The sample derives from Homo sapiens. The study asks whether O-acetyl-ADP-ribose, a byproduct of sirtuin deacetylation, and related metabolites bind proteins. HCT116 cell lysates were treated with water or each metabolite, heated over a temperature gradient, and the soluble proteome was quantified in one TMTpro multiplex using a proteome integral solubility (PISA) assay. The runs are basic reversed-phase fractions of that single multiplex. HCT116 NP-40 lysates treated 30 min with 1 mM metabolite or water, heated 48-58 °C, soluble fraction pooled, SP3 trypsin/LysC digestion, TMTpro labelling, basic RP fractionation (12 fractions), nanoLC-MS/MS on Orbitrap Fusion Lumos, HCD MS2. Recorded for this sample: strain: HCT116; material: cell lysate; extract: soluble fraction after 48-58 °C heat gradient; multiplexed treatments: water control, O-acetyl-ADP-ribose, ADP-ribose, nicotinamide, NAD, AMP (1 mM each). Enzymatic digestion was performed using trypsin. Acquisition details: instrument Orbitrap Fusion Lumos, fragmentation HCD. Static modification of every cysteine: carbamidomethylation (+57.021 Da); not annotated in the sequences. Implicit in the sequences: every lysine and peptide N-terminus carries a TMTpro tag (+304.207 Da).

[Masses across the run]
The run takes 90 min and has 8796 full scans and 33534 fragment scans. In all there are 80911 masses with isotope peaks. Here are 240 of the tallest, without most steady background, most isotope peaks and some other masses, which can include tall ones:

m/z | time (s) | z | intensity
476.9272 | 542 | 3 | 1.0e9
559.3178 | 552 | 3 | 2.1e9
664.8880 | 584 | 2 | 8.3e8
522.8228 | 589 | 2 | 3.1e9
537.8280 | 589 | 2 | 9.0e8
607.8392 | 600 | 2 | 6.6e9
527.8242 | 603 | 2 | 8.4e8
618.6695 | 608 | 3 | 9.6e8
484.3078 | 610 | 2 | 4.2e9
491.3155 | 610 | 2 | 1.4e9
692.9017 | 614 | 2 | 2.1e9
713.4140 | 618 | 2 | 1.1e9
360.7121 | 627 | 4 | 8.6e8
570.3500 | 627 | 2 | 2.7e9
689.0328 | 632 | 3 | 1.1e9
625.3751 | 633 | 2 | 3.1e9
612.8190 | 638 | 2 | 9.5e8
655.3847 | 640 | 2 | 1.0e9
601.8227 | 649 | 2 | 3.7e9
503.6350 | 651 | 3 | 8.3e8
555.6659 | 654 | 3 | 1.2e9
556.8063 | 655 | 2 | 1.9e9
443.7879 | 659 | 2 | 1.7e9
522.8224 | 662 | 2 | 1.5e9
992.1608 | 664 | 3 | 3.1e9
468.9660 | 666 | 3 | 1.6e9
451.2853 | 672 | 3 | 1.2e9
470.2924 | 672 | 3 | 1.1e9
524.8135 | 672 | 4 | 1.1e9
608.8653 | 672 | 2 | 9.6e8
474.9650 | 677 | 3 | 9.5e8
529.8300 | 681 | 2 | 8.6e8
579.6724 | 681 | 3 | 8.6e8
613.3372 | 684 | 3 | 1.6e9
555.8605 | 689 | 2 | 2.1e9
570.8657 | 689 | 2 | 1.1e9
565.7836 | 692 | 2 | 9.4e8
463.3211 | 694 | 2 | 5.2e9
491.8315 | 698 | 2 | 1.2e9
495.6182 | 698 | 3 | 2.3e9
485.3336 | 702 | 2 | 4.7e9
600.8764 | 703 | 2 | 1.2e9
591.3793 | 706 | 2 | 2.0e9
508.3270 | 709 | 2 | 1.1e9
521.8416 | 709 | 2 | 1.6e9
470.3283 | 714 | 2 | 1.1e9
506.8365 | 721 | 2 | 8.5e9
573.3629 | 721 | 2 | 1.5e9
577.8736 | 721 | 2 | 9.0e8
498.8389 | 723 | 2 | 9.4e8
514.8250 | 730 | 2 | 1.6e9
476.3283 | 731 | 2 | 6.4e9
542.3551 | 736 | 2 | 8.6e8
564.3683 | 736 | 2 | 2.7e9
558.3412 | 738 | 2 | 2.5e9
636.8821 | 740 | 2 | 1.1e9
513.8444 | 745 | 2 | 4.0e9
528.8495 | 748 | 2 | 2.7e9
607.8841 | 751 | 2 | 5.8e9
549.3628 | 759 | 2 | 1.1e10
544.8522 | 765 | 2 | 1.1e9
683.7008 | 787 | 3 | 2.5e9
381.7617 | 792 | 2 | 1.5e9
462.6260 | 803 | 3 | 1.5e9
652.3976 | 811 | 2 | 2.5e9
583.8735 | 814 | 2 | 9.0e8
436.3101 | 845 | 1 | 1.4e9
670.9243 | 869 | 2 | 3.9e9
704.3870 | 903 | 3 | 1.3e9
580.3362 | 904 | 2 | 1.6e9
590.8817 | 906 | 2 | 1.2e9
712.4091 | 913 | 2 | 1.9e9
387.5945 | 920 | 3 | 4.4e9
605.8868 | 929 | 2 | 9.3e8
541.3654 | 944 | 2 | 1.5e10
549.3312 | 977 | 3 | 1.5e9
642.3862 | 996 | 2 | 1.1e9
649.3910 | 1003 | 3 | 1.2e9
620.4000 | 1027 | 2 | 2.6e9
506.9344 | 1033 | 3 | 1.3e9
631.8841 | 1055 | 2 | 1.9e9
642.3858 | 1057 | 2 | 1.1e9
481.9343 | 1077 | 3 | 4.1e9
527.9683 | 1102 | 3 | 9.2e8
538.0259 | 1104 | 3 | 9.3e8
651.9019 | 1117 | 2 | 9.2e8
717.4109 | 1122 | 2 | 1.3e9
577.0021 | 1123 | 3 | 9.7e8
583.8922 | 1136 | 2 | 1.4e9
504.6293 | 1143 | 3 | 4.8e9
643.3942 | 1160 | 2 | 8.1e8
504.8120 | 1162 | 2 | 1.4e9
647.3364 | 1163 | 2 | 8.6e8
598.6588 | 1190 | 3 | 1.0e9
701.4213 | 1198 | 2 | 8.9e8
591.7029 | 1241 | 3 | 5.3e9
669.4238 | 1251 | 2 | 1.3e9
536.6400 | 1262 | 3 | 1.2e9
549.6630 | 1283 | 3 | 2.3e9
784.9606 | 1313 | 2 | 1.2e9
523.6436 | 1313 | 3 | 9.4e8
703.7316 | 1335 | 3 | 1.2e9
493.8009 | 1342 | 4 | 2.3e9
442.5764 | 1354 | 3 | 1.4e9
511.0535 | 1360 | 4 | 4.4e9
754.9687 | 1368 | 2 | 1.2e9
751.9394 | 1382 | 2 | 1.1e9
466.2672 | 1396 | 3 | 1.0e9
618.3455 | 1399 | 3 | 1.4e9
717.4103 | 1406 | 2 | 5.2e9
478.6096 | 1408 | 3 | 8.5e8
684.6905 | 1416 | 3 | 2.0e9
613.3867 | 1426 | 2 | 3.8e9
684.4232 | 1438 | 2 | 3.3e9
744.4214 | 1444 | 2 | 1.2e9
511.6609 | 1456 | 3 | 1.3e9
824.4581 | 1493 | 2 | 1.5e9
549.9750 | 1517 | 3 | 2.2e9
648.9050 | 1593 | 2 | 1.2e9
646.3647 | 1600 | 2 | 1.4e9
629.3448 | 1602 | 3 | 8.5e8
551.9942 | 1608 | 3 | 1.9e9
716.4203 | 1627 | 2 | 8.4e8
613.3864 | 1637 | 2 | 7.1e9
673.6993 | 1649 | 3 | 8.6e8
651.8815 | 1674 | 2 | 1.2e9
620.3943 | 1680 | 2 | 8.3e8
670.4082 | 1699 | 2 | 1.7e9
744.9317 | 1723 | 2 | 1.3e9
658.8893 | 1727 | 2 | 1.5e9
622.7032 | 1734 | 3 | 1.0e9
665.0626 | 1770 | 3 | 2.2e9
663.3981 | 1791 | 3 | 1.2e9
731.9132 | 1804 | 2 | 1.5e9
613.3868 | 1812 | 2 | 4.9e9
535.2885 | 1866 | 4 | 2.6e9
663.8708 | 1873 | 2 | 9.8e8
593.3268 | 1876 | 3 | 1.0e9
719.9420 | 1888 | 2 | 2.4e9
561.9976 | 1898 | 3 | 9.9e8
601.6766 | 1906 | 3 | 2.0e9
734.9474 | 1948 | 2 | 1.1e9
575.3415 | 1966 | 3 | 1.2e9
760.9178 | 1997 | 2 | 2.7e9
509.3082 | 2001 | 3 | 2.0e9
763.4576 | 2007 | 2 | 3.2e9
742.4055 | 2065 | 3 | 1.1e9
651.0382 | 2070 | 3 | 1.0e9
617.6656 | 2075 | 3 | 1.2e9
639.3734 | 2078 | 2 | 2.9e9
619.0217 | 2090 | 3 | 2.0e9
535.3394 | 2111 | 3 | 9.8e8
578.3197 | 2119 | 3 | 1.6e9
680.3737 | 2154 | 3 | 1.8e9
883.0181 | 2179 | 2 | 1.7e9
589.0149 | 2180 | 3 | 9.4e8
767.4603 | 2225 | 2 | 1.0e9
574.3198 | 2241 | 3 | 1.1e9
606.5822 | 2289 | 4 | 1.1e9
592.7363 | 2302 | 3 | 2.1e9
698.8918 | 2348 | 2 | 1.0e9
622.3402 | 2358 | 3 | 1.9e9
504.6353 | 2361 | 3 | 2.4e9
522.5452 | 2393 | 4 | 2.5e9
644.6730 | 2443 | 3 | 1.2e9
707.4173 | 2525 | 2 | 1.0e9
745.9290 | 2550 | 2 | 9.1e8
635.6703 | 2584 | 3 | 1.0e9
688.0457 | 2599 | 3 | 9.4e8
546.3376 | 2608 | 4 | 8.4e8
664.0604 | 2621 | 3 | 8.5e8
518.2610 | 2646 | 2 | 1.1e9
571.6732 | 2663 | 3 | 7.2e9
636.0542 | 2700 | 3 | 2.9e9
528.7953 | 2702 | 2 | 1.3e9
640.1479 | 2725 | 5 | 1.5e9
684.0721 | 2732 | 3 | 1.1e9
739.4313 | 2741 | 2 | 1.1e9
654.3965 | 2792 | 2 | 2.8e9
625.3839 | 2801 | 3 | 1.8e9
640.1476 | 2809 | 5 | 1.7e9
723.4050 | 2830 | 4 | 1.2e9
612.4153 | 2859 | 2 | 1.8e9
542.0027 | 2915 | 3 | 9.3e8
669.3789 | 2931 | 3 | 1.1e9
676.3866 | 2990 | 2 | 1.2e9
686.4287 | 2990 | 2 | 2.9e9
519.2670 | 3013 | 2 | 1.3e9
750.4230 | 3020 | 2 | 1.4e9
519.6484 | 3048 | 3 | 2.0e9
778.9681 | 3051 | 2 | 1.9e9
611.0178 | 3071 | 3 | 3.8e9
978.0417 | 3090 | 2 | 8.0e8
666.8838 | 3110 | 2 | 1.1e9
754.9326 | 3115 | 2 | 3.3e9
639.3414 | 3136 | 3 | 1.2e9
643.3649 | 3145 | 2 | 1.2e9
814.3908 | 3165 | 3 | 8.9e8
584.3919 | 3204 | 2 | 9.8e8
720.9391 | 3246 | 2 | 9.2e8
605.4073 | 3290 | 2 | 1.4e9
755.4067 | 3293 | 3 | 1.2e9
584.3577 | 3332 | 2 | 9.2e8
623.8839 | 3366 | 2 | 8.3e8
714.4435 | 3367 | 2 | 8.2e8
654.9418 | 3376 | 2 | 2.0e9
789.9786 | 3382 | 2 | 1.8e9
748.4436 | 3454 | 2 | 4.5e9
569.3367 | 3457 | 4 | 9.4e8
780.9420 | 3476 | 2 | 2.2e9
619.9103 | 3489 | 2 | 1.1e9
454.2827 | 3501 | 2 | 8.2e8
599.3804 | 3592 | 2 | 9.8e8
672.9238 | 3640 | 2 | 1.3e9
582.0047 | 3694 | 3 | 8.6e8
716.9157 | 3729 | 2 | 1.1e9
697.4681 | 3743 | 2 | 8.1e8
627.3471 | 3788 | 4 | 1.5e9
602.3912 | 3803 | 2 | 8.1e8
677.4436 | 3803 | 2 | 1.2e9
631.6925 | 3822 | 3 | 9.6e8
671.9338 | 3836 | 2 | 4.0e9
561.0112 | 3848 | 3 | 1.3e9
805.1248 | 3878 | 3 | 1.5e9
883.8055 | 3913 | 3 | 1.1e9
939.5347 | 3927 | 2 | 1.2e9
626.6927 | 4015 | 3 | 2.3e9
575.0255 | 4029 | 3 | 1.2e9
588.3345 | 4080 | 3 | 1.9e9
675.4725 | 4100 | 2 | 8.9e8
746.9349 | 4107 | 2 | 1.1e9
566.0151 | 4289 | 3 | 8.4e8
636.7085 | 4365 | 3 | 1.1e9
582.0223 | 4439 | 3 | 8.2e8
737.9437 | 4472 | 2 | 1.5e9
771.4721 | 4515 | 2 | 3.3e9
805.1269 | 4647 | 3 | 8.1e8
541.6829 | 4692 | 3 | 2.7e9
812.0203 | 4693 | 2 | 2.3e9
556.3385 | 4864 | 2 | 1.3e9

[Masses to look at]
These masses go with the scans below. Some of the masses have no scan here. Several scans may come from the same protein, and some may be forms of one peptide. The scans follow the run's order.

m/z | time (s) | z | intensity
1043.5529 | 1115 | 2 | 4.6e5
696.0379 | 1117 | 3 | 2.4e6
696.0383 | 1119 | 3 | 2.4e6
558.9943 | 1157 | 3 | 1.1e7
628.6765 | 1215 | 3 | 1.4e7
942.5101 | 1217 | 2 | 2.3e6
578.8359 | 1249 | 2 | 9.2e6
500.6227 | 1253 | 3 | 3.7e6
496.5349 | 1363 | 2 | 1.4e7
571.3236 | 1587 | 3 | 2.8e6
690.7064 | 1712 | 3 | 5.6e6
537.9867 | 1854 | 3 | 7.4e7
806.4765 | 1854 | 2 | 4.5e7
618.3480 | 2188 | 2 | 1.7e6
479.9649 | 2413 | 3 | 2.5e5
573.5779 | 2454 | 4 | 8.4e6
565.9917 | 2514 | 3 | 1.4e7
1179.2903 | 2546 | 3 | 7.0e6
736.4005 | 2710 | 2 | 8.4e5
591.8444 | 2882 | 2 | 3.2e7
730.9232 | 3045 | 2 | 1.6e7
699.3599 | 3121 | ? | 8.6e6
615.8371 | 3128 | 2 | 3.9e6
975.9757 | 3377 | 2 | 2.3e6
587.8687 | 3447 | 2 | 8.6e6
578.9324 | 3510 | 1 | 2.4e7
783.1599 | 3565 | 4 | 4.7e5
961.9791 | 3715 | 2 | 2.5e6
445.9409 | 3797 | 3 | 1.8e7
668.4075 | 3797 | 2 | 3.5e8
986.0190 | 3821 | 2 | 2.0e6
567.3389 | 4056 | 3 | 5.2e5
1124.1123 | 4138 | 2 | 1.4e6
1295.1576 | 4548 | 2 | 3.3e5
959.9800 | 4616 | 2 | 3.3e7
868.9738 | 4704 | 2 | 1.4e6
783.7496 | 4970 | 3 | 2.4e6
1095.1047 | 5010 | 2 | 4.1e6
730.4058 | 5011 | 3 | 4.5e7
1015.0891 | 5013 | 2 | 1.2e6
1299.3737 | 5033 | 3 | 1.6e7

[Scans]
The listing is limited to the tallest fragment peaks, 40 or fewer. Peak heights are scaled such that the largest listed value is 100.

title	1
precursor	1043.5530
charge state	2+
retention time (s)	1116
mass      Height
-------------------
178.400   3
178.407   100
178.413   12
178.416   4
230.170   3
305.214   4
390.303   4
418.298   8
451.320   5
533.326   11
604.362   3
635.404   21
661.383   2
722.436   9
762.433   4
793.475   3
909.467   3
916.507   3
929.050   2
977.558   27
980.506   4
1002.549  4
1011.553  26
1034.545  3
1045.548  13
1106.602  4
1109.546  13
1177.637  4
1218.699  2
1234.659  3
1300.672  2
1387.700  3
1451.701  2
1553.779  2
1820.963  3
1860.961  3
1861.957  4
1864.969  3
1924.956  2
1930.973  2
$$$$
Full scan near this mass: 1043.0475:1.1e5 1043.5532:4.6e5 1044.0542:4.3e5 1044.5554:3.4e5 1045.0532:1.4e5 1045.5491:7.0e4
Best candidate: IDAGTM(ox)AEPSASPSK, 99%
From: Uncharacterized protein C9orf40 (C9orf40, Q8IXQ3)
Identified fragments:
* 977.56 = y7
* 1011.55 = precursor-CH4SO 2+
* 635.40 = y3
* 1045.55 = b8-CH4SO
* 1109.55 = b8
* 533.33 = b2
* 722.44 = y4
* 418.30 = b1
* 451.32 = y1
* 980.51 = b7
* 1106.60 = y8
* 390.30 = a1
* 762.43 = b5
* 1177.64 = y9
* 305.21 = intact tag
* 916.51 = b7-CH4SO
* 1387.70 = b12-CH4SO
* 604.36 = b3
* 1034.55 = precursor-H2O 2+
* 909.47 = b6
* 793.48 = y5
* 661.38 = b4
* 1300.67 = b11-CH4SO
* 1553.78 = y13
* 1451.70 = b12

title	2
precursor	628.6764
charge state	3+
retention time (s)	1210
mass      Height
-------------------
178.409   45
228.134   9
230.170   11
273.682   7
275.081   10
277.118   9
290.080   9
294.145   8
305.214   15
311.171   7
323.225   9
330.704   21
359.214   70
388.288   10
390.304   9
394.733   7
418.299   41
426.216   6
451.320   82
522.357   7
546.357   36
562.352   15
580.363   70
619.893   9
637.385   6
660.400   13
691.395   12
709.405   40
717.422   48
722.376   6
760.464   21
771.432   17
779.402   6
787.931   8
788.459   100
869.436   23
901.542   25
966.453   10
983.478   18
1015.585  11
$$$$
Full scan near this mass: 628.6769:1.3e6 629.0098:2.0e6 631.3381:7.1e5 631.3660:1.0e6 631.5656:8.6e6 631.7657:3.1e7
Best candidate: IQNGALNCEEK, 99%
From: Microtubule-actin cross-linking factor 1, isoforms 1/2/3/4/5 (MACF1, Q9UPN3)
Identified fragments:
* 788.46 = b5
* 451.32 = y1
* 580.36 = y2
* 717.42 = b4
* 418.30 = b1
* 709.41 = y3
* 546.36 = b2
* 901.54 = b6
* 869.44 = y4
* 760.46 = a5
* 983.48 = y5
* 771.43 = b5-NH3
* 305.21 = intact tag
* 562.35 = y2-H2O
* 660.40 = b3
* 691.40 = y3-H2O
* 1015.59 = b7
* 275.08 = internal NC
* 966.45 = y5-NH3
* 290.08 = internal CE
* 390.30 = a1
* 228.13 = internal LN
* 426.22 = y4-H2O 2+

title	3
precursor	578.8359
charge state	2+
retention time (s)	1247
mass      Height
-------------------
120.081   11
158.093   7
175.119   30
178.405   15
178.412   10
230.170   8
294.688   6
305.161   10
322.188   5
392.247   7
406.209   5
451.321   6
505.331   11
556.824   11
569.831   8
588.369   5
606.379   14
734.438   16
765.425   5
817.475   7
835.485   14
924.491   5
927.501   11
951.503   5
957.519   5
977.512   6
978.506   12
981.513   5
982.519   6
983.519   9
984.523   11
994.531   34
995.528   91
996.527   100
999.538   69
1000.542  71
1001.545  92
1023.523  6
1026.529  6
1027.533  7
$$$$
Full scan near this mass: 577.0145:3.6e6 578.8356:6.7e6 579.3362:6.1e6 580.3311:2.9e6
Best candidate: SLTQTFR, 99%
From: UBX domain-containing protein 1 (UBXN1, Q04323)
Identified fragments:
* 175.12 = y1
* 734.44 = b4
* 835.49 = b5
* 606.38 = b3
* 120.08 = imm. F
* 505.33 = b2
* 305.16 = y2-NH3
* 569.83 = precursor-H2O 2+
* 817.48 = b5-H2O
* 392.25 = b1
* 158.09 = y1-NH3
* 322.19 = y2
* 765.43 = y6
* 588.37 = b3-H2O
* 406.21 = y3-NH3

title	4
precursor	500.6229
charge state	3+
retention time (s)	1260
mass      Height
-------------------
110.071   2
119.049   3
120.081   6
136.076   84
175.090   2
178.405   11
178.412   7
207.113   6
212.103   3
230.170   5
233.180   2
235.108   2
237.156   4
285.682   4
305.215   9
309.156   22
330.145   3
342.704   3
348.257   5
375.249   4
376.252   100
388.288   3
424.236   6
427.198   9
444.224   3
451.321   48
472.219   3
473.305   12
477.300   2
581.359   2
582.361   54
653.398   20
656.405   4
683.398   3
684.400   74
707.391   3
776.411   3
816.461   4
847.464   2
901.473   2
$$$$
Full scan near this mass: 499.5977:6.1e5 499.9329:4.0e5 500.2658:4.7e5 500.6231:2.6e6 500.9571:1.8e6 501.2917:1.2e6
Best candidate: APPNYAMK, 99%
From: RNA polymerase-associated protein RTF1 homolog (RTF1, Q92541)
Identified fragments:
* 376.25 = b1
* 136.08 = imm. Y
* 684.40 = b4
* 582.36 = y2
* 451.32 = y1
* 309.16 = internal PPN
* 653.40 = y3
* 473.31 = b2
* 305.22 = intact tag
* 207.11 = internal YA-CO
* 348.26 = a1
* 656.41 = a4
* 816.46 = y4
* 472.22 = internal PPNY
* 212.10 = internal PN
* 235.11 = internal YA
* 847.46 = b5
* 901.47 = b6-NH3

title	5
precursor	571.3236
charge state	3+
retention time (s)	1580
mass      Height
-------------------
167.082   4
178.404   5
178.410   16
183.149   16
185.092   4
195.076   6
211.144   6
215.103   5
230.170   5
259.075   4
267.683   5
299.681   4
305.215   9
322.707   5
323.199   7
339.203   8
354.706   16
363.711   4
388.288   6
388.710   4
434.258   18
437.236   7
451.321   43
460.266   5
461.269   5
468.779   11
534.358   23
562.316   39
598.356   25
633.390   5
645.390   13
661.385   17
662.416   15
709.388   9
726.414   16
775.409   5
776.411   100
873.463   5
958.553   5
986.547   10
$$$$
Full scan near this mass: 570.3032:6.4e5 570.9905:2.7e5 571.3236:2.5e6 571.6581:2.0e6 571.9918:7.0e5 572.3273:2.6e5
Best candidate: EQVDPLQM(ox)K, 99%
From: Microtubule-actin cross-linking factor 1, isoforms 1/2/3/4/5 (MACF1, Q9UPN3)
Identified fragments:
* 776.41 = b4
* 451.32 = y1
* 562.32 = b2
* 598.36 = y2
* 534.36 = y2-CH4SO
* 434.26 = b1
* 661.39 = b3
* 183.15 = internal PL-CO
* 726.41 = y3
* 662.42 = y3-CH4SO
* 468.78 = y5 2+
* 986.55 = b6
* 709.39 = y3-NH3
* 305.22 = intact tag
* 339.20 = internal PLQ
* 211.14 = internal PL
* 215.10 = internal VD
* 460.27 = y5-NH3 2+
* 958.55 = a6
* 873.46 = b5
* 267.68 = y2-CH4SO 2+
* 633.39 = a3
* 299.68 = y2 2+
* 363.71 = y3 2+

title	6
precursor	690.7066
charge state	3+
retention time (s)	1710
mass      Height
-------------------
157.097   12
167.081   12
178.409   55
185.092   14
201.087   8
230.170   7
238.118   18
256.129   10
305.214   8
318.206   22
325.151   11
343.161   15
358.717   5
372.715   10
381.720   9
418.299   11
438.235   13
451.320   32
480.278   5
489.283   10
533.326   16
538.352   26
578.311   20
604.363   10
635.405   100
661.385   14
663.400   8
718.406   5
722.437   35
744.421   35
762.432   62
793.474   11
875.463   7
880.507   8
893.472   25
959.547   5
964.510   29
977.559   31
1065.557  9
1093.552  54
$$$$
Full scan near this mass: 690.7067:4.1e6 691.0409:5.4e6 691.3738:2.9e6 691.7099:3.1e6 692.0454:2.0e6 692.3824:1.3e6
Compared with scan 1, this peptide measures about 15.99 Da lighter. Recurring here: scan 1's b3, b4, b5, y1, y3, y4, y5 and y7. Shifted by that mass: scan 1's b6 to 893.47, b7 to 964.51, b8 to 1093.55.
Best candidate: IDAGTMAEPSASPSK, 99%
From: Uncharacterized protein C9orf40 (C9orf40, Q8IXQ3)
Identified fragments:
* 635.41 = y3
* 762.43 = b5
* 1093.55 = b8
* 722.44 = y4
* 744.42 = b5-H2O
* 451.32 = y1
* 977.56 = y7
* 964.51 = b7
* 538.35 = y2
* 893.47 = b6
* 318.21 = y3 2+
* 238.12 = internal PSA-H2O
* 533.33 = b2
* 343.16 = internal PSAS
* 185.09 = internal PS
* 661.39 = b4
* 157.10 = internal PS-CO
* 167.08 = internal PS-H2O
* 793.47 = y5
* 418.30 = b1
* 604.36 = b3
* 256.13 = internal PSA
* 489.28 = y7 2+
* 1065.56 = a8
* 201.09 = internal AE
* 880.51 = y6
* 305.21 = intact tag
* 875.46 = b6-H2O
* 480.28 = y7-H2O 2+
* 959.55 = y7-H2O

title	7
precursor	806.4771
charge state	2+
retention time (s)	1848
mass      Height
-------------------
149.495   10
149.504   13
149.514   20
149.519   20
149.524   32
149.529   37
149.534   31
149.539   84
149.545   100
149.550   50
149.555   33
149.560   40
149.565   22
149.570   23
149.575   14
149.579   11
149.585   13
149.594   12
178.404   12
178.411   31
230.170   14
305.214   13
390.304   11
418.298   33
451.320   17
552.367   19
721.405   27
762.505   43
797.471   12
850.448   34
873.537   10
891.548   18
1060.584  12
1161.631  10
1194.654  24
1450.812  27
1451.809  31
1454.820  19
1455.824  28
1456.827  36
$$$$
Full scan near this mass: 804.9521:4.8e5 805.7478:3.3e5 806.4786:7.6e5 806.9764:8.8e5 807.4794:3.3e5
Best candidate: ITSDEPLTK, 99%
From: Ataxin-10 (ATXN10, Q9UBB4)
Identified fragments:
* 762.51 = y4
* 850.45 = b5
* 418.30 = b1
* 721.41 = b4
* 1194.65 = y8
* 552.37 = y2
* 891.55 = y5
* 451.32 = y1
* 305.21 = intact tag
* 1060.58 = b7
* 797.47 = precursor-H2O 2+
* 390.30 = a1
* 1161.63 = b8
* 873.54 = y5-H2O

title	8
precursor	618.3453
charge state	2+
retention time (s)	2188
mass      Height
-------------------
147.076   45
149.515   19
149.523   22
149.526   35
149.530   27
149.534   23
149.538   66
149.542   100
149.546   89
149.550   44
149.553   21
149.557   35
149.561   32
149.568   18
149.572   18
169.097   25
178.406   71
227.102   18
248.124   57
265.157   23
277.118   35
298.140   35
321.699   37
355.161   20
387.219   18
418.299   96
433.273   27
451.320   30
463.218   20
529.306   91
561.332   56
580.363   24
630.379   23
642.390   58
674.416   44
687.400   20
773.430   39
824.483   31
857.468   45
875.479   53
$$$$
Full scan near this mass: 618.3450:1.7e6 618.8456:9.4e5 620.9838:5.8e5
Best candidate: LPDGTSLTQ, 99%
From: UBX domain-containing protein 1 (UBXN1, Q04323)
Identified fragments:
* 418.30 = b1
* 248.12 = y2
* 875.48 = b6
* 857.47 = b6-H2O
* 147.08 = y1
* 630.38 = b3
* 687.40 = b4

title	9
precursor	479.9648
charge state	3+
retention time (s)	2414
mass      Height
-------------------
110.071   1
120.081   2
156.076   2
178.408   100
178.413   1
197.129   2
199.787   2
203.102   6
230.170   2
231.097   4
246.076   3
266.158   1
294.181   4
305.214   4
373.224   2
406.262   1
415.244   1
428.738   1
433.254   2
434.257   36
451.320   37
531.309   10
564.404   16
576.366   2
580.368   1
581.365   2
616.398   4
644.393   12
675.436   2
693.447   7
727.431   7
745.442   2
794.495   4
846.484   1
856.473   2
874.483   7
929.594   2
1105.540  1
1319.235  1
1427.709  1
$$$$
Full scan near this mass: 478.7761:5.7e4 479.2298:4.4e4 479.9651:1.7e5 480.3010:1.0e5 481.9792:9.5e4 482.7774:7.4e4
Best candidate: EPLTELK, 99%
From: Microtubule-actin cross-linking factor 1, isoforms 1/2/3/4/5 (MACF1, Q9UPN3)
Identified fragments:
* 451.32 = y1
* 434.26 = b1
* 564.40 = y2
* 644.39 = b3
* 531.31 = b2
* 874.48 = b5
* 727.43 = b4-H2O
* 693.45 = y3
* 203.10 = internal TE-CO
* 231.10 = internal TE
* 616.40 = a3
* 305.21 = intact tag
* 794.50 = y4
* 745.44 = b4
* 675.44 = y3-H2O
* 856.47 = b5-H2O
* 406.26 = a1
* 846.48 = a5

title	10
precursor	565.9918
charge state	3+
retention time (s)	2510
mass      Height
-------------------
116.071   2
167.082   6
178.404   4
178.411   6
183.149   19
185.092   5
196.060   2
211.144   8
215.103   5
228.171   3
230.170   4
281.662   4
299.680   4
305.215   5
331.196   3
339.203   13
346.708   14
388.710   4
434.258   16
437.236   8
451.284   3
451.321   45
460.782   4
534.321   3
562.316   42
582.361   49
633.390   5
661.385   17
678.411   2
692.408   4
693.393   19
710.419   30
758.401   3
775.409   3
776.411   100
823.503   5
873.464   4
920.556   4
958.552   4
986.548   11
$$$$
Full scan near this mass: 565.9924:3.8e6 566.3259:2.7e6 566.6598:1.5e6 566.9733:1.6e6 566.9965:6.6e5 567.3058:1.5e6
Relative to scan 5, this peptide measures about 16.00 Da lighter. Shared peaks include that scan's b1, b2, b3, b4, b5, b6 and y1. Shifted by that mass, divided by the ion's charge: that scan's y2 to 582.36, y3 to 710.42, y5 2+ to 460.78.
Best candidate: EQVDPLQMK, 99%
From: Microtubule-actin cross-linking factor 1, isoforms 1/2/3/4/5 (MACF1, Q9UPN3)
Identified fragments:
* 776.41 = b4
* 582.36 = y2
* 451.32 = y1
* 562.32 = b2
* 710.42 = y3
* 183.15 = internal PL-CO
* 693.39 = y3-NH3
* 661.39 = b3
* 434.26 = b1
* 339.20 = internal PLQ
* 986.55 = b6
* 211.14 = internal PL
* 215.10 = internal VD
* 823.50 = y4
* 305.22 = intact tag
* 633.39 = a3
* 873.46 = b5
* 692.41 = y3-H2O
* 920.56 = y5
* 958.55 = a6
* 460.78 = y5 2+
* 758.40 = b4-H2O
* 534.32 = a2

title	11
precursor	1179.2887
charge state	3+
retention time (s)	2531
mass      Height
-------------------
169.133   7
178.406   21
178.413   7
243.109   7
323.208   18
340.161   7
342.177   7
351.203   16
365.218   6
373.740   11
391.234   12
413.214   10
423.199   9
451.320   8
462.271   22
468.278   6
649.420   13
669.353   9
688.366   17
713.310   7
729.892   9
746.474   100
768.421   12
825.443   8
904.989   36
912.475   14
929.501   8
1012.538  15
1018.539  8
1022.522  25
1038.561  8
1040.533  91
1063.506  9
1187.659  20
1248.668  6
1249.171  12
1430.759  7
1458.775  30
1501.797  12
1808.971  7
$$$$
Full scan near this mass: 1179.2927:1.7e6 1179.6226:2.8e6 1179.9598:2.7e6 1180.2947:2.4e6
Best candidate: YGGSVGSQPPPVAPEPGPVPSSPSQEPPTK, 90%
From: UBX domain-containing protein 1 (UBXN1, Q04323)
Identified fragments:
* 746.47 = y4
* 1040.53 = b8
* 904.99 = y15 2+
* 1458.78 = y11
* 1022.52 = b8-H2O
* 462.27 = internal PPPVA
* 1187.66 = y8
* 351.20 = internal PGPV
* 1012.54 = a8
* 912.48 = b7
* 649.42 = y3
* 768.42 = b5
* 1249.17 = y22 2+ 13C
* 391.23 = internal PPPV
* 1501.80 = b13
* 373.74 = y4 2+
* 669.35 = b4
* 729.89 = y11 2+
* 451.32 = y1
* 825.44 = b6
* 1430.76 = b12
* 1808.97 = y15
* 468.28 = b1
* 1248.67 = y22 2+
* 365.22 = internal PPVA

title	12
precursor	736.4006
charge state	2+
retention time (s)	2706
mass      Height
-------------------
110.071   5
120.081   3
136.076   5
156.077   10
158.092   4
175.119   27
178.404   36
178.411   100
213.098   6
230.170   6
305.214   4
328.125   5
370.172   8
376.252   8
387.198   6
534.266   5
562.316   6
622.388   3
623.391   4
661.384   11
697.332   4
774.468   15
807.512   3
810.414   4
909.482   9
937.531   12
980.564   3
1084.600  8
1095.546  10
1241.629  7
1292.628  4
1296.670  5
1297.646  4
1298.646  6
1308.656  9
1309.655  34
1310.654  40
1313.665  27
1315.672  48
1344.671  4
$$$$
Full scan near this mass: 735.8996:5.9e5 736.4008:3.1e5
Best candidate: AGEVLYFPDR at M+1, 99%
From: JmjC domain-containing protein 8 (JMJD8, Q96S16)
Identified fragments:
* 175.12 = y1
* 774.47 = b5
* 937.53 = b6
* 661.38 = b4
* 1095.55 = y9
* 909.48 = y7
* 376.25 = b1
* 1084.60 = b7
* 370.17 = y3-NH3
* 562.32 = b3
* 387.20 = y3
* 136.08 = imm. Y
* 1296.67 = b9
* 534.27 = y4
* 305.21 = intact tag
* 697.33 = y5
* 810.41 = y6
* 158.09 = y1-NH3
* 120.08 = imm. F

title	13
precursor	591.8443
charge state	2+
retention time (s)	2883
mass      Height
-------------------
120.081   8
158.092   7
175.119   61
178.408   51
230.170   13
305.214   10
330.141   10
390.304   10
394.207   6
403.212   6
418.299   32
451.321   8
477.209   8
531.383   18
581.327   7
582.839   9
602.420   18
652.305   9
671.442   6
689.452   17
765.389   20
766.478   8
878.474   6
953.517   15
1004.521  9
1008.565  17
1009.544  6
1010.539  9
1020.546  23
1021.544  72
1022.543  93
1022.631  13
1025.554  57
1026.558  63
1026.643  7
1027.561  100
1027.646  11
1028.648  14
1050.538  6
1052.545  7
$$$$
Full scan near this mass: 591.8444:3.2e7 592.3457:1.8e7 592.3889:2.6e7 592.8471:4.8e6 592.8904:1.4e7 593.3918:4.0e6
Best candidate: LLASFGDR, 99%
From: JmjC domain-containing protein 8 (JMJD8, Q96S16)
Identified fragments:
* 175.12 = y1
* 418.30 = b1
* 765.39 = y7
* 531.38 = b2
* 602.42 = b3
* 689.45 = b4
* 1008.57 = b7
* 390.30 = a1
* 330.14 = y3-NH3
* 305.21 = intact tag
* 582.84 = precursor-H2O 2+
* 652.31 = y6
* 477.21 = y4-NH3
* 120.08 = imm. F
* 158.09 = y1-NH3
* 671.44 = b4-H2O

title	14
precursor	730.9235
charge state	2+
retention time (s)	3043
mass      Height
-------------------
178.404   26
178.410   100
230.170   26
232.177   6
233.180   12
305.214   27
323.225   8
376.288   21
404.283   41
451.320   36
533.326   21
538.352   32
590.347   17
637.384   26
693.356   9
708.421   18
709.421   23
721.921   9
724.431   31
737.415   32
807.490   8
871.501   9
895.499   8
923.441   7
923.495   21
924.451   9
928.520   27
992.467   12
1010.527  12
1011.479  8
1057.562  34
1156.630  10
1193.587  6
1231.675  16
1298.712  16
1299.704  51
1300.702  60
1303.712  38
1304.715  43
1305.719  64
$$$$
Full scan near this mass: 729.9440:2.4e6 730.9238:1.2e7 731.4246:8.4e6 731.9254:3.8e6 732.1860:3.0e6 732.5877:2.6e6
Best candidate: VEGFWSK, 99%
From: Activity-dependent neuroprotector homeobox protein (ADNP, Q9H2P0)
Identified fragments:
* 404.28 = b1
* 451.32 = y1
* 1057.56 = y6
* 538.35 = y2
* 737.42 = b4
* 724.43 = y3
* 305.21 = intact tag
* 928.52 = y5
* 709.42 = a4
* 376.29 = a1
* 533.33 = b2
* 923.50 = b5
* 590.35 = b3
* 1010.53 = b6
* 871.50 = y4
* 721.92 = precursor-H2O 2+
* 895.50 = a5

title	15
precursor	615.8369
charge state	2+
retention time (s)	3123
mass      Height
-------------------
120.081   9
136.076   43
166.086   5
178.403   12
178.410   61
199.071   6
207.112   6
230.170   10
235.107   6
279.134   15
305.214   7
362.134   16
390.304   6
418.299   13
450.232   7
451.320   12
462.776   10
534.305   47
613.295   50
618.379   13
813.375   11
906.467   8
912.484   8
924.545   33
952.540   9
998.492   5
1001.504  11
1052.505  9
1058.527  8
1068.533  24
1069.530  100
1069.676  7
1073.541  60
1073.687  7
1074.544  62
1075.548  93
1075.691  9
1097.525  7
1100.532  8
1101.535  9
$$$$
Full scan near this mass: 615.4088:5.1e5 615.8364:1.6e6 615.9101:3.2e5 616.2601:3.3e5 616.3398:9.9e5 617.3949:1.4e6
Best candidate: IAEEDPPR, 80%
From: SH3 domain-binding protein 2 (SH3BP2, P78314), if the peptide is right
Identified fragments:
* 613.30 = y5
* 618.38 = b3
* 418.30 = b1
* 813.38 = y7
* 305.21 = intact tag
* 390.30 = a1

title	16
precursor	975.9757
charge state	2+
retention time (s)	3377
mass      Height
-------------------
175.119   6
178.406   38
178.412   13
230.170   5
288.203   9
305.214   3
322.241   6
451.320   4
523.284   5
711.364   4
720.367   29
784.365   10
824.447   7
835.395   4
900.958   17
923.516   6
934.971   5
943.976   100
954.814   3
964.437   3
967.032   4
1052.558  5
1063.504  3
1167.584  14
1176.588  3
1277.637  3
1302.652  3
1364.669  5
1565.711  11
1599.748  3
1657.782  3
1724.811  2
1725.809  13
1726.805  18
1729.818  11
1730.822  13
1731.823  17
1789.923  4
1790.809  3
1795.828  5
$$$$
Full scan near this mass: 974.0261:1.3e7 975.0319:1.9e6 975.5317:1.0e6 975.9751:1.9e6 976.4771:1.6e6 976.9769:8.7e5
Best candidate: W(diox)STLVEDYGM(ox)ELR, 90%
From: 26S proteasome non-ATPase regulatory subunit 12 (PSMD12, O00232)
Identified fragments:
* 943.98 = precursor-CH4SO 2+
* 720.37 = y6-CH4SO
* 1167.58 = b7
* 784.37 = y6
* 288.20 = y2
* 824.45 = b4
* 175.12 = y1
* 923.52 = b5
* 1364.67 = y12-CH4SO
* 523.28 = b1
* 1052.56 = b6
* 835.40 = y7-CH4SO
* 711.36 = b3
* 1063.50 = y9-CH4SO
* 1277.64 = y11-CH4SO
* 1176.59 = y10-CH4SO
* 305.21 = intact tag
* 964.44 = y8-CH4SO
* 1599.75 = b11-CH4SO

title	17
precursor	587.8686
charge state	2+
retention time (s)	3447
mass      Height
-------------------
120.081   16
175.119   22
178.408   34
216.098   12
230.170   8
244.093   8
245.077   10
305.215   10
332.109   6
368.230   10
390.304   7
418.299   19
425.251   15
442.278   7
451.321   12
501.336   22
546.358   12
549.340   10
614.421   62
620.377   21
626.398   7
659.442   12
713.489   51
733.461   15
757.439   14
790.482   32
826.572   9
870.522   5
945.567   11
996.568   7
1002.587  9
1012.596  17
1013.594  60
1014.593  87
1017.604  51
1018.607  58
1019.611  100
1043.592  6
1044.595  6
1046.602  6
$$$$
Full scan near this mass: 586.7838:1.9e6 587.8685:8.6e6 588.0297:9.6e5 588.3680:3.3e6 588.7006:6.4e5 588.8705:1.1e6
Best candidate: LMALGPIR, 99%
From: Microtubule-actin cross-linking factor 1, isoforms 1/2/3/4/5 (MACF1, Q9UPN3)
Identified fragments:
* 790.48 = b5
* 175.12 = y1
* 620.38 = b3
* 418.30 = b1
* 733.46 = b4
* 425.25 = y4-NH3
* 757.44 = y7
* 368.23 = y3-NH3
* 305.22 = intact tag
* 549.34 = b2
* 626.40 = y6
* 390.30 = a1
* 442.28 = y4

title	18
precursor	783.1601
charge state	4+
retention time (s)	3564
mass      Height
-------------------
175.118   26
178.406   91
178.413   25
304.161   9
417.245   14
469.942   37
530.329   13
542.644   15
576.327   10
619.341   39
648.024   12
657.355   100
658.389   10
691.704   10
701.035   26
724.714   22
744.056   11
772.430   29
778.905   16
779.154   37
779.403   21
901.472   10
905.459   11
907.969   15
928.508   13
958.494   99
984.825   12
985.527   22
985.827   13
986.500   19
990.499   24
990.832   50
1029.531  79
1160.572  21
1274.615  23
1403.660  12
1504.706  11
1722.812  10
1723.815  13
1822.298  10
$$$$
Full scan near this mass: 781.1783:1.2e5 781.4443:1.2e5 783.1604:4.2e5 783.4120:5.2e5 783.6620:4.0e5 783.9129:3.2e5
Best candidate: not identified

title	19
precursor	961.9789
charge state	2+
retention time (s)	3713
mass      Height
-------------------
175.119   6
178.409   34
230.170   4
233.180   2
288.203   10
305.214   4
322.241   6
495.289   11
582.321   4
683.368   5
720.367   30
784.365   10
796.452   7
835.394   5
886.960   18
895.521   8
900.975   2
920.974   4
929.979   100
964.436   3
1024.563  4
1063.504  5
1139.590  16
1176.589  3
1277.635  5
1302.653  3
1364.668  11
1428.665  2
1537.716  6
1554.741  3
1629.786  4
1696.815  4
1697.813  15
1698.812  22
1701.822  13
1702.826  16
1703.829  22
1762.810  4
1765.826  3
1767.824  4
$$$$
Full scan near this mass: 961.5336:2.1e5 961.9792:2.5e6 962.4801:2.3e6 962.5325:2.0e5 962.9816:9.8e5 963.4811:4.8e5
Against scan 16, the neutral mass is about 27.99 Da lighter. Recurring here: that scan's y1, y2 and y6. Moved by the same mass: that scan's b1 to 495.29, b3 to 683.37, b4 to 796.45, b5 to 895.52, b6 to 1024.56.
Best candidate: W(kyn)STLVEDYGM(ox)ELR, 90%
From: 26S proteasome non-ATPase regulatory subunit 12 (PSMD12, O00232)
Identified fragments:
* 929.98 = precursor-CH4SO 2+
* 720.37 = y6-CH4SO
* 1139.59 = b7
* 495.29 = b1
* 1364.67 = y12-CH4SO
* 288.20 = y2
* 784.37 = y6
* 895.52 = b5
* 796.45 = b4
* 175.12 = y1
* 683.37 = b3
* 1277.64 = y11-CH4SO
* 1063.50 = y9-CH4SO
* 835.39 = y7-CH4SO
* 582.32 = b2
* 1024.56 = b6
* 305.21 = intact tag
* 1176.59 = y10-CH4SO
* 964.44 = y8-CH4SO
* 1302.65 = b8
* 1428.67 = y12

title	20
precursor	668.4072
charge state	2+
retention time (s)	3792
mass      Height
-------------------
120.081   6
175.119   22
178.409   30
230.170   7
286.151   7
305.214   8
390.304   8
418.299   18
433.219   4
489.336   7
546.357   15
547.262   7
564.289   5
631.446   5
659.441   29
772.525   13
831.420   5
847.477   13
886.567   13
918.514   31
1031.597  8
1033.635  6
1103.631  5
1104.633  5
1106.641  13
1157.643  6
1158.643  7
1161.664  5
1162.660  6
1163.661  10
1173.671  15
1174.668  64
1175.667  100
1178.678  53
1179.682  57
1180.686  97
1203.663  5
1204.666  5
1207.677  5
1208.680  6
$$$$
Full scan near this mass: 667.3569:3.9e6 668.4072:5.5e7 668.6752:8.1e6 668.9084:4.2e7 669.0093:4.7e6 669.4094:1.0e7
Best candidate: LAGIINFQR, 99%
From: 26S proteasome non-ATPase regulatory subunit 12 (PSMD12, O00232)
Identified fragments:
* 918.51 = y8
* 659.44 = b4
* 175.12 = y1
* 418.30 = b1
* 546.36 = b3
* 772.53 = b5
* 847.48 = y7
* 886.57 = b6
* 390.30 = a1
* 305.21 = intact tag
* 547.26 = y4-NH3
* 286.15 = y2-NH3
* 489.34 = b2
* 1033.64 = b7
* 120.08 = imm. F
* 564.29 = y4
* 631.45 = a4
* 433.22 = y3-NH3

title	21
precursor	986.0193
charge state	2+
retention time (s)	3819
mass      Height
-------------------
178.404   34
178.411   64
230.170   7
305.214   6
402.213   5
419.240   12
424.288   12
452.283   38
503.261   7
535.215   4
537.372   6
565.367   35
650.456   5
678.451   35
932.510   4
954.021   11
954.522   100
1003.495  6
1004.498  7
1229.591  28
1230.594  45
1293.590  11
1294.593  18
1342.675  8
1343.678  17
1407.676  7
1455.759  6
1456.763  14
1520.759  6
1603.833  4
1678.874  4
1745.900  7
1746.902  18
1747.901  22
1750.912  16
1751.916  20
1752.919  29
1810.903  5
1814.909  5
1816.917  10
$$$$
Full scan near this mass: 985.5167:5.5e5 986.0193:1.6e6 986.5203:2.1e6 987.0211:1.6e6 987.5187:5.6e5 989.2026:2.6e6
Best candidate: FILPEGASQGM(ox)TPFR, 90%
From: Microtubule-actin cross-linking factor 1, isoforms 1/2/3/4/5 (MACF1, Q9UPN3)
Identified fragments:
* 452.28 = b1
* 565.37 = b2
* 678.45 = b3
* 1229.59 = y12-CH4SO
* 419.24 = y3
* 424.29 = a1
* 1293.59 = y12
* 954.02 = precursor-CH4SO 2+
* 1342.68 = y13-CH4SO
* 503.26 = y4-NH3
* 1004.50 = y10-CH4SO 13C
* 537.37 = a2
* 305.21 = intact tag
* 1003.50 = y10-CH4SO
* 1455.76 = y14-CH4SO
* 402.21 = y3-NH3
* 650.46 = a3

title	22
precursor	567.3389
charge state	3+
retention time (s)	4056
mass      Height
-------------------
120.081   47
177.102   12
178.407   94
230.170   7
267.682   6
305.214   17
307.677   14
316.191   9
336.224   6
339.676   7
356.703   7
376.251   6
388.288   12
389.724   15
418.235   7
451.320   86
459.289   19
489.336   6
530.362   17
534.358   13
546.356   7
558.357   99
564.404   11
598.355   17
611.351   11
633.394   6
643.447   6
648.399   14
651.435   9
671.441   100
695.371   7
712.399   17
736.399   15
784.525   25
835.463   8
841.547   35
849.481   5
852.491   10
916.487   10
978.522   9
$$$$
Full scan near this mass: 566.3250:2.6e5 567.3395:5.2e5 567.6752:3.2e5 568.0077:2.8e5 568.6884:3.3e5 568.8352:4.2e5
Best candidate: PGVLLGFNM(ox)K, 99%
From: Activity-dependent neuroprotector homeobox protein (ADNP, Q9H2P0)
Identified fragments:
* 671.44 = b4
* 558.36 = b3
* 451.32 = y1
* 120.08 = imm. F
* 841.55 = b6
* 784.53 = b5
* 459.29 = b2
* 530.36 = a3
* 712.40 = y3
* 598.36 = y2
* 305.21 = intact tag
* 648.40 = y3-CH4SO
* 534.36 = y2-CH4SO
* 916.49 = y5
* 852.49 = y5-CH4SO
* 356.70 = y3 2+
* 695.37 = y3-NH3
* 643.45 = a4

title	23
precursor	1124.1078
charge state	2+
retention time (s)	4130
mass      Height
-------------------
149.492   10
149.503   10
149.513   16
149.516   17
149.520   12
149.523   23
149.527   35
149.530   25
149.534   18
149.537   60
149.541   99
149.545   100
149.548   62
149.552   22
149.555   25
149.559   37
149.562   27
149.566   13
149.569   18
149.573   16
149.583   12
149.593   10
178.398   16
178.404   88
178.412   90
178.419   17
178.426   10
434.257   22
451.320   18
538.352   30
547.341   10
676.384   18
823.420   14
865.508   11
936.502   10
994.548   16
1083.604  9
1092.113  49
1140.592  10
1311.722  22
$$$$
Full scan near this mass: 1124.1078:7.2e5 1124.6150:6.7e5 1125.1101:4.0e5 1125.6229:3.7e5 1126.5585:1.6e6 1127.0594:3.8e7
Best candidate: ELEM(ox)IGFIENNVSK, 90%
From: Pachytene checkpoint protein 2 homolog (TRIP13, Q15645)
Identified fragments:
* 1092.11 = precursor-CH4SO 2+
* 538.35 = y2
* 1311.72 = y9
* 434.26 = b1
* 676.38 = b3
* 451.32 = y1
* 994.55 = y6
* 823.42 = b4
* 865.51 = y5
* 547.34 = b2
* 1140.59 = b7
* 936.50 = b5

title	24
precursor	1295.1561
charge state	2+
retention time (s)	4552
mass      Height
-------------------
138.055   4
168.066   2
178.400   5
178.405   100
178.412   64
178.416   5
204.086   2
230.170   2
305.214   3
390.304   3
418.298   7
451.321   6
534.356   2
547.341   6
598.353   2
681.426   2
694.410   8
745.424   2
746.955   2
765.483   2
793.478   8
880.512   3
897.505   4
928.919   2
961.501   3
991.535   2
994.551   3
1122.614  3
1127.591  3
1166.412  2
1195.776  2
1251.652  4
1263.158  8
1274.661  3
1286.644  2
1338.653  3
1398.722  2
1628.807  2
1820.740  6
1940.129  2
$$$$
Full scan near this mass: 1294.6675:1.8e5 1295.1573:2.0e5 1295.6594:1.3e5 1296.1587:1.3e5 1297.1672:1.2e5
Best candidate: LEFVSNQEFTESEFM(ox)K, 99%
From: RNA polymerase-associated protein RTF1 homolog (RTF1, Q92541)
Identified fragments:
* 793.48 = b4
* 1263.16 = precursor-CH4SO 2+
* 694.41 = b3
* 418.30 = b1
* 547.34 = b2
* 451.32 = y1
* 897.51 = y5-CH4SO
* 1251.65 = b8
* 1122.61 = b7
* 305.21 = intact tag
* 880.51 = b5
* 390.30 = a1
* 1338.65 = y8
* 994.55 = b6
* 1127.59 = y7-CH4SO
* 1274.66 = y8-CH4SO
* 961.50 = y5
* 745.42 = y3
* 1628.81 = b11
* 598.35 = y2
* 1398.72 = b9
* 534.36 = y2-CH4SO
* 1286.64 = precursor-NH3 2+
* 765.48 = a4
* 681.43 = y3-CH4SO

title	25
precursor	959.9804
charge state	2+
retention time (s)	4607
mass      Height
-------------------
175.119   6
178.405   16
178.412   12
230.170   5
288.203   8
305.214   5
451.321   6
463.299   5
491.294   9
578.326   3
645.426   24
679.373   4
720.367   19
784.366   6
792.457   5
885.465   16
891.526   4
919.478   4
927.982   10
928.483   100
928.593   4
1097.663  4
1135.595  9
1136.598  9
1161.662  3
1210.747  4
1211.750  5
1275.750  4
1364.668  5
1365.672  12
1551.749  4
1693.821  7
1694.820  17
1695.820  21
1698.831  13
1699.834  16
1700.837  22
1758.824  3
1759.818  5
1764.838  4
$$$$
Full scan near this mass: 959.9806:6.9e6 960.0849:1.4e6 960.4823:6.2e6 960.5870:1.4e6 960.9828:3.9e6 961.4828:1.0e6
Compared with scan 19, the neutral mass is about 4.00 Da lighter. Shared peaks include that scan's y1, y2 and y6. Moved by the same mass: scan 19's b1 to 491.29, b2 to 578.33, b3 to 679.37, b4 to 792.46, b5 to 891.53.
Best candidate: WSTLVEDYGM(ox)ELR, 90%
From: 26S proteasome non-ATPase regulatory subunit 12 (PSMD12, O00232)
Identified fragments:
* 720.37 = y6-CH4SO
* 927.98 = precursor-CH4SO 2+
* 491.29 = b1
* 1136.60 = b7 13C
* 1135.60 = b7
* 288.20 = y2
* 784.37 = y6
* 175.12 = y1
* 463.30 = a1
* 305.21 = intact tag
* 792.46 = b4
* 1364.67 = y12-CH4SO
* 891.53 = b5
* 679.37 = b3
* 578.33 = b2

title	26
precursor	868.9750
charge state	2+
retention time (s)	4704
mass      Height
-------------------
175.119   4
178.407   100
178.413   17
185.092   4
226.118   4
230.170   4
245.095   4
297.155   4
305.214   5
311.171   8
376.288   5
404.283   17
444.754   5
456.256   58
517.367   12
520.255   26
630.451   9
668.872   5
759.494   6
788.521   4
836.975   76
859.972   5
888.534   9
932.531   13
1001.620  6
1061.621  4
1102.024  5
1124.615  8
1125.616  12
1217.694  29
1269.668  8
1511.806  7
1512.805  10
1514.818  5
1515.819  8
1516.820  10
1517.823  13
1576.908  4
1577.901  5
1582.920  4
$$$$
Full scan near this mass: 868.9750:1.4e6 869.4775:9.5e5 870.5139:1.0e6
Best candidate: VLLEELTDPTM(ox)R, 99%
From: Ankyrin repeat and SAM domain-containing protein 1A (ANKS1A, Q92625)
Identified fragments:
* 836.98 = precursor-CH4SO 2+
* 456.26 = y4-CH4SO
* 1217.69 = b8
* 520.26 = y4
* 404.28 = b1
* 517.37 = b2
* 630.45 = b3
* 888.53 = b5
* 1269.67 = y11-CH4SO
* 759.49 = b4
* 1001.62 = b6
* 859.97 = precursor-H2O 2+
* 305.21 = intact tag
* 376.29 = a1
* 175.12 = y1

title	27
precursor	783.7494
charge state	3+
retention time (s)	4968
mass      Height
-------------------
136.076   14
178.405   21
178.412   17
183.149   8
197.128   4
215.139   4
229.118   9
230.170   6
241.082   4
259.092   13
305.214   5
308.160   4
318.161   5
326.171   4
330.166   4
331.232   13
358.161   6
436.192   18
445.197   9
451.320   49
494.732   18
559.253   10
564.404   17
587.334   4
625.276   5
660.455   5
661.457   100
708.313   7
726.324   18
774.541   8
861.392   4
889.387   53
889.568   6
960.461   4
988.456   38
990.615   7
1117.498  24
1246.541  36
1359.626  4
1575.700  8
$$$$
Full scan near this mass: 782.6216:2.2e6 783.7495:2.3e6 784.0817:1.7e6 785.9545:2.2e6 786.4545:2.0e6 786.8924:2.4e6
Best candidate: CCTYVEEITDLPIK, 99%
From: 26S proteasome non-ATPase regulatory subunit 12 (PSMD12, O00232)
Identified fragments:
* 661.46 = y3
* 889.39 = b4
* 451.32 = y1
* 988.46 = b5
* 1246.54 = b7
* 1117.50 = b6
* 726.32 = b3
* 564.40 = y2
* 136.08 = imm. Y
* 259.09 = internal EE
* 331.23 = y3 2+
* 229.12 = internal VE
* 1575.70 = b10
* 774.54 = y4
* 708.31 = b3-H2O
* 990.62 = y6
* 358.16 = internal VEE
* 889.57 = y5
* 305.21 = intact tag
* 625.28 = b2
* 241.08 = internal EE-H2O
* 215.14 = internal IT
* 1359.63 = b8
* 861.39 = a4
* 197.13 = internal IT-H2O
* 326.17 = internal DLP
* 330.17 = internal ITD
* 960.46 = a5

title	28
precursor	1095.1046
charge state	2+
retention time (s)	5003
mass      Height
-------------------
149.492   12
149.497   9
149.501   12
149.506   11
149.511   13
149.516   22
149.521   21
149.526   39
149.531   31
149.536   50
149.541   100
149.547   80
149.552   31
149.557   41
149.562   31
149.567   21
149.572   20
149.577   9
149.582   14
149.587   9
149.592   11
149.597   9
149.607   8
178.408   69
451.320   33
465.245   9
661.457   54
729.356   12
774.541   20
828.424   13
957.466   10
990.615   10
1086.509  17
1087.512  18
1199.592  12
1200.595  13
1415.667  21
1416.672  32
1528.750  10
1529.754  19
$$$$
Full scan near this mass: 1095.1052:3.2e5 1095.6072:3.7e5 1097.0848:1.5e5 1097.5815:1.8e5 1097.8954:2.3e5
Compared with scan 27, the neutral mass is about 160.03 Da lighter. The peaks in common include that scan's y1, y3, y4 and y6. Moved by the same mass: scan 27's b2 to 465.25 (b1 here), b4 to 729.36 (b3 here), b5 to 828.42 (b4 here), b6 to 957.47 (b5 here), b7 to 1086.51 (b6 here).
Best candidate: CTYVEEITDLPIK, 99%
From: 26S proteasome non-ATPase regulatory subunit 12 (PSMD12, O00232)
Identified fragments:
* 661.46 = y3
* 451.32 = y1
* 1416.67 = b9 13C
* 1415.67 = b9
* 774.54 = y4
* 1087.51 = b6 13C
* 1086.51 = b6
* 1200.60 = b7 13C
* 828.42 = b4
* 729.36 = b3
* 1199.59 = b7
* 1528.75 = b10
* 957.47 = b5
* 990.62 = y6
* 465.25 = b1

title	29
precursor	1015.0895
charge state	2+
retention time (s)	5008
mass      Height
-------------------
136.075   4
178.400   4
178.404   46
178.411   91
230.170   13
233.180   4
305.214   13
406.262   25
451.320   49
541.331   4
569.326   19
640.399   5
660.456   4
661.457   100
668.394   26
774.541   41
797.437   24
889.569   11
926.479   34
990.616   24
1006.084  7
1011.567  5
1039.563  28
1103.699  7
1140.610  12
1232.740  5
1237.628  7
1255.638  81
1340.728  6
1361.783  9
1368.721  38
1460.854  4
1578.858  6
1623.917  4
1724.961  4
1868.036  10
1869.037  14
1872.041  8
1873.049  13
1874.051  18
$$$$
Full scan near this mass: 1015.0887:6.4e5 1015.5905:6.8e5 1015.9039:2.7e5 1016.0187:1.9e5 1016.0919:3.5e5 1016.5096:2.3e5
Against scan 28, this peptide measures about 160.03 Da lighter. The peaks in common include that scan's y1, y3, y4 and y6. Moved by the same mass: scan 28's b3 to 569.33 (b2 here), b4 to 668.39 (b3 here), b5 to 797.44 (b4 here), b6 to 926.48 (b5 here), b7 to 1039.56 (b6 here).
Best candidate: TYVEEITDLPIK, 99%
From: 26S proteasome non-ATPase regulatory subunit 12 (PSMD12, O00232)
Identified fragments:
* 661.46 = y3
* 1255.64 = b8
* 451.32 = y1
* 774.54 = y4
* 1368.72 = b9
* 926.48 = b5
* 1039.56 = b6
* 668.39 = b3
* 406.26 = b1
* 990.62 = y6
* 797.44 = b4
* 569.33 = b2
* 305.21 = intact tag
* 1140.61 = b7
* 889.57 = y5
* 1361.78 = y9
* 1006.08 = precursor-H2O 2+
* 1103.70 = y7
* 1237.63 = b8-H2O
* 1340.73 = a9
* 1578.86 = b11
* 1011.57 = a6
* 1232.74 = y8
* 640.40 = a3
* 1460.85 = y10
* 1623.92 = y11
* 136.08 = imm. Y
* 541.33 = a2

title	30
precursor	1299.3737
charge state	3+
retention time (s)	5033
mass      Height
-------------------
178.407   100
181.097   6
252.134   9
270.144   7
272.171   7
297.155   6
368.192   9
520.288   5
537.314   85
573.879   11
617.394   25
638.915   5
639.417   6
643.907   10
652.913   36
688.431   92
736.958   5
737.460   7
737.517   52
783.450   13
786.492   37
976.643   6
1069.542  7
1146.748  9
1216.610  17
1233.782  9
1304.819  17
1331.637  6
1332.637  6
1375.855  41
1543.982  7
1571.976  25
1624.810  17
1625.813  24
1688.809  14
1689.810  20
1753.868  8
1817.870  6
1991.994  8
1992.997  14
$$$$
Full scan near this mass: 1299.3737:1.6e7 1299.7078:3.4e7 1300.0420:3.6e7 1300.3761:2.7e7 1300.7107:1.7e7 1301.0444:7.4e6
Best candidate: KPAAGLSAAPVPTAPAAGAPLM(ox)DFGNDFVPPAPR, 90%
From: Reticulon-4 (RTN4, Q9NQC3)
Identified fragments:
* 688.43 = b9 2+
* 537.31 = y5
* 737.52 = b1
* 1375.86 = b9
* 786.49 = b11 2+
* 652.91 = b8 2+
* 1571.98 = b11
* 617.39 = b7 2+
* 1625.81 = y15-CH4SO 13C
* 1689.81 = y15 13C
* 1304.82 = b8
* 1624.81 = y15-CH4SO
* 1216.61 = y11
* 1993.00 = y20-CH4SO 13C
* 1688.81 = y15
* 783.45 = y7
* 573.88 = b6 2+
* 643.91 = b8-H2O 2+
* 368.19 = internal PAAGA
* 1146.75 = b6
* 252.13 = internal PTA-H2O
* 1233.78 = b7
* 1991.99 = y20-CH4SO
* 272.17 = y2
* 737.46 = b10 2+ 13C
* 270.14 = internal PTA
* 1543.98 = a11
* 1069.54 = y10
* 976.64 = b4
* 1332.64 = y12 13C
* 1331.64 = y12
* 297.16 = internal PAAG
* 520.29 = y5-NH3
* 736.96 = b10 2+

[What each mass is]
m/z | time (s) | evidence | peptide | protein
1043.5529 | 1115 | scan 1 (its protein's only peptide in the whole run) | IDAGTM(ox)AEPSASPSK | C9orf40 (rests on one peptide)
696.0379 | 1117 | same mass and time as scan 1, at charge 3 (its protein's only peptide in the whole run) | IDAGTM(ox)AEPSASPSK | C9orf40 (rests on one peptide)
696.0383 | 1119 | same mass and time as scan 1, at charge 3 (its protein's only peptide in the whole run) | IDAGTM(ox)AEPSASPSK | C9orf40 (rests on one peptide)
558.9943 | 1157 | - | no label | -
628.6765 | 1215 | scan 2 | IQNGALNCEEK | MACF1
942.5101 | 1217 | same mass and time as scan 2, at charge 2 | IQNGALNCEEK | MACF1
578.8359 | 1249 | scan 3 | SLTQTFR | UBXN1
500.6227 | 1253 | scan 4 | APPNYAMK | RTF1
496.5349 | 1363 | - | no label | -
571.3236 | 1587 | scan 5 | EQVDPLQM(ox)K | MACF1
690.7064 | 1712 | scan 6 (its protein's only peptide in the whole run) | IDAGTMAEPSASPSK | C9orf40 (rests on one peptide)
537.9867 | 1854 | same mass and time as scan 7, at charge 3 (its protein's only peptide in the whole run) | ITSDEPLTK | ATXN10 (rests on one peptide)
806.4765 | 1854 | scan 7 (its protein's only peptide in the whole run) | ITSDEPLTK | ATXN10 (rests on one peptide)
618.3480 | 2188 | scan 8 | LPDGTSLTQ | UBXN1
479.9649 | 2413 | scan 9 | EPLTELK | MACF1
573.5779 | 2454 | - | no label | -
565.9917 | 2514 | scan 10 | EQVDPLQMK | MACF1
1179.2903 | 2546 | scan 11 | YGGSVGSQPPPVAPEPGPVPSSPSQEPPTK | UBXN1
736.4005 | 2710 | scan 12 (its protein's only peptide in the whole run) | AGEVLYFPDR at M+1 | JMJD8 (rests on one peptide)
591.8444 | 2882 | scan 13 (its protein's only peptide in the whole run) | LLASFGDR | JMJD8 (rests on one peptide)
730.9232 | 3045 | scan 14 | VEGFWSK | ADNP
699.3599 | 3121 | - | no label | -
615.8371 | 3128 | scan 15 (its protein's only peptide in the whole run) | IAEEDPPR (uncertain) | SH3BP2, if the peptide is right (rests on one peptide)
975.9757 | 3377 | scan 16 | W(diox)STLVEDYGM(ox)ELR | PSMD12
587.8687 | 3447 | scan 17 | LMALGPIR | MACF1
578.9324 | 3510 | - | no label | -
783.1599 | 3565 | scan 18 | no label | -
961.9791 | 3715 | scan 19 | W(kyn)STLVEDYGM(ox)ELR | PSMD12
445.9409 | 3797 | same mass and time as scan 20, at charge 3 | LAGIINFQR | PSMD12
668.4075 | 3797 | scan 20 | LAGIINFQR | PSMD12
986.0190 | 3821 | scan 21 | FILPEGASQGM(ox)TPFR | MACF1
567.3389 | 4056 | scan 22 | PGVLLGFNM(ox)K | ADNP
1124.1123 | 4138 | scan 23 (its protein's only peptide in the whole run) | ELEM(ox)IGFIENNVSK | TRIP13 (rests on one peptide)
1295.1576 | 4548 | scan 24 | LEFVSNQEFTESEFM(ox)K | RTF1
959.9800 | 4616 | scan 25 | WSTLVEDYGM(ox)ELR | PSMD12
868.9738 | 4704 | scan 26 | VLLEELTDPTM(ox)R | ANKS1A
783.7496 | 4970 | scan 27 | CCTYVEEITDLPIK | PSMD12
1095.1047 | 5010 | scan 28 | CTYVEEITDLPIK | PSMD12
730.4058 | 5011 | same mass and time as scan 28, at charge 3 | CTYVEEITDLPIK | PSMD12
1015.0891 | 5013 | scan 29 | TYVEEITDLPIK | PSMD12
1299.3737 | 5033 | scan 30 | KPAAGLSAAPVPTAPAAGAPLM(ox)DFGNDFVPPAPR | RTN4

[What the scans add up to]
- Scans 2, 5, 9, 10, 17 and 21: 5 peptides of Microtubule-actin cross-linking factor 1, isoforms 1/2/3/4/5 (MACF1, Q9UPN3). These scans cover residues 436-446, 5282-5290, 5694-5701, 6195-6201 and 7202-7216 of its 7388 residues.
- Scans 3, 8 and 11: 3 peptides of UBX domain-containing protein 1 (UBXN1, Q04323). These scans cover residues 179-208 and 220-231 of its 297 residues.
- Scans 4 and 24: 2 peptides of RNA polymerase-associated protein RTF1 homolog (RTF1, Q92541). These scans cover residues 439-454 and 505-512 of its 710 residues.
- Scans 12 and 13: 2 peptides of JmjC domain-containing protein 8 (JMJD8, Q96S16). These scans cover residues 86-93 and 236-245 of its 264 residues.
- Scans 14 and 22: 2 peptides of Activity-dependent neuroprotector homeobox protein (ADNP, Q9H2P0). These scans cover residues 820-829 and 1036-1042 of its 1102 residues.
- Scans 16, 19, 20, 25, 27, 28 and 29: 5 peptides of 26S proteasome non-ATPase regulatory subunit 12 (PSMD12, O00232). These scans cover residues 108-121, 317-329 and 409-417 of its 456 residues.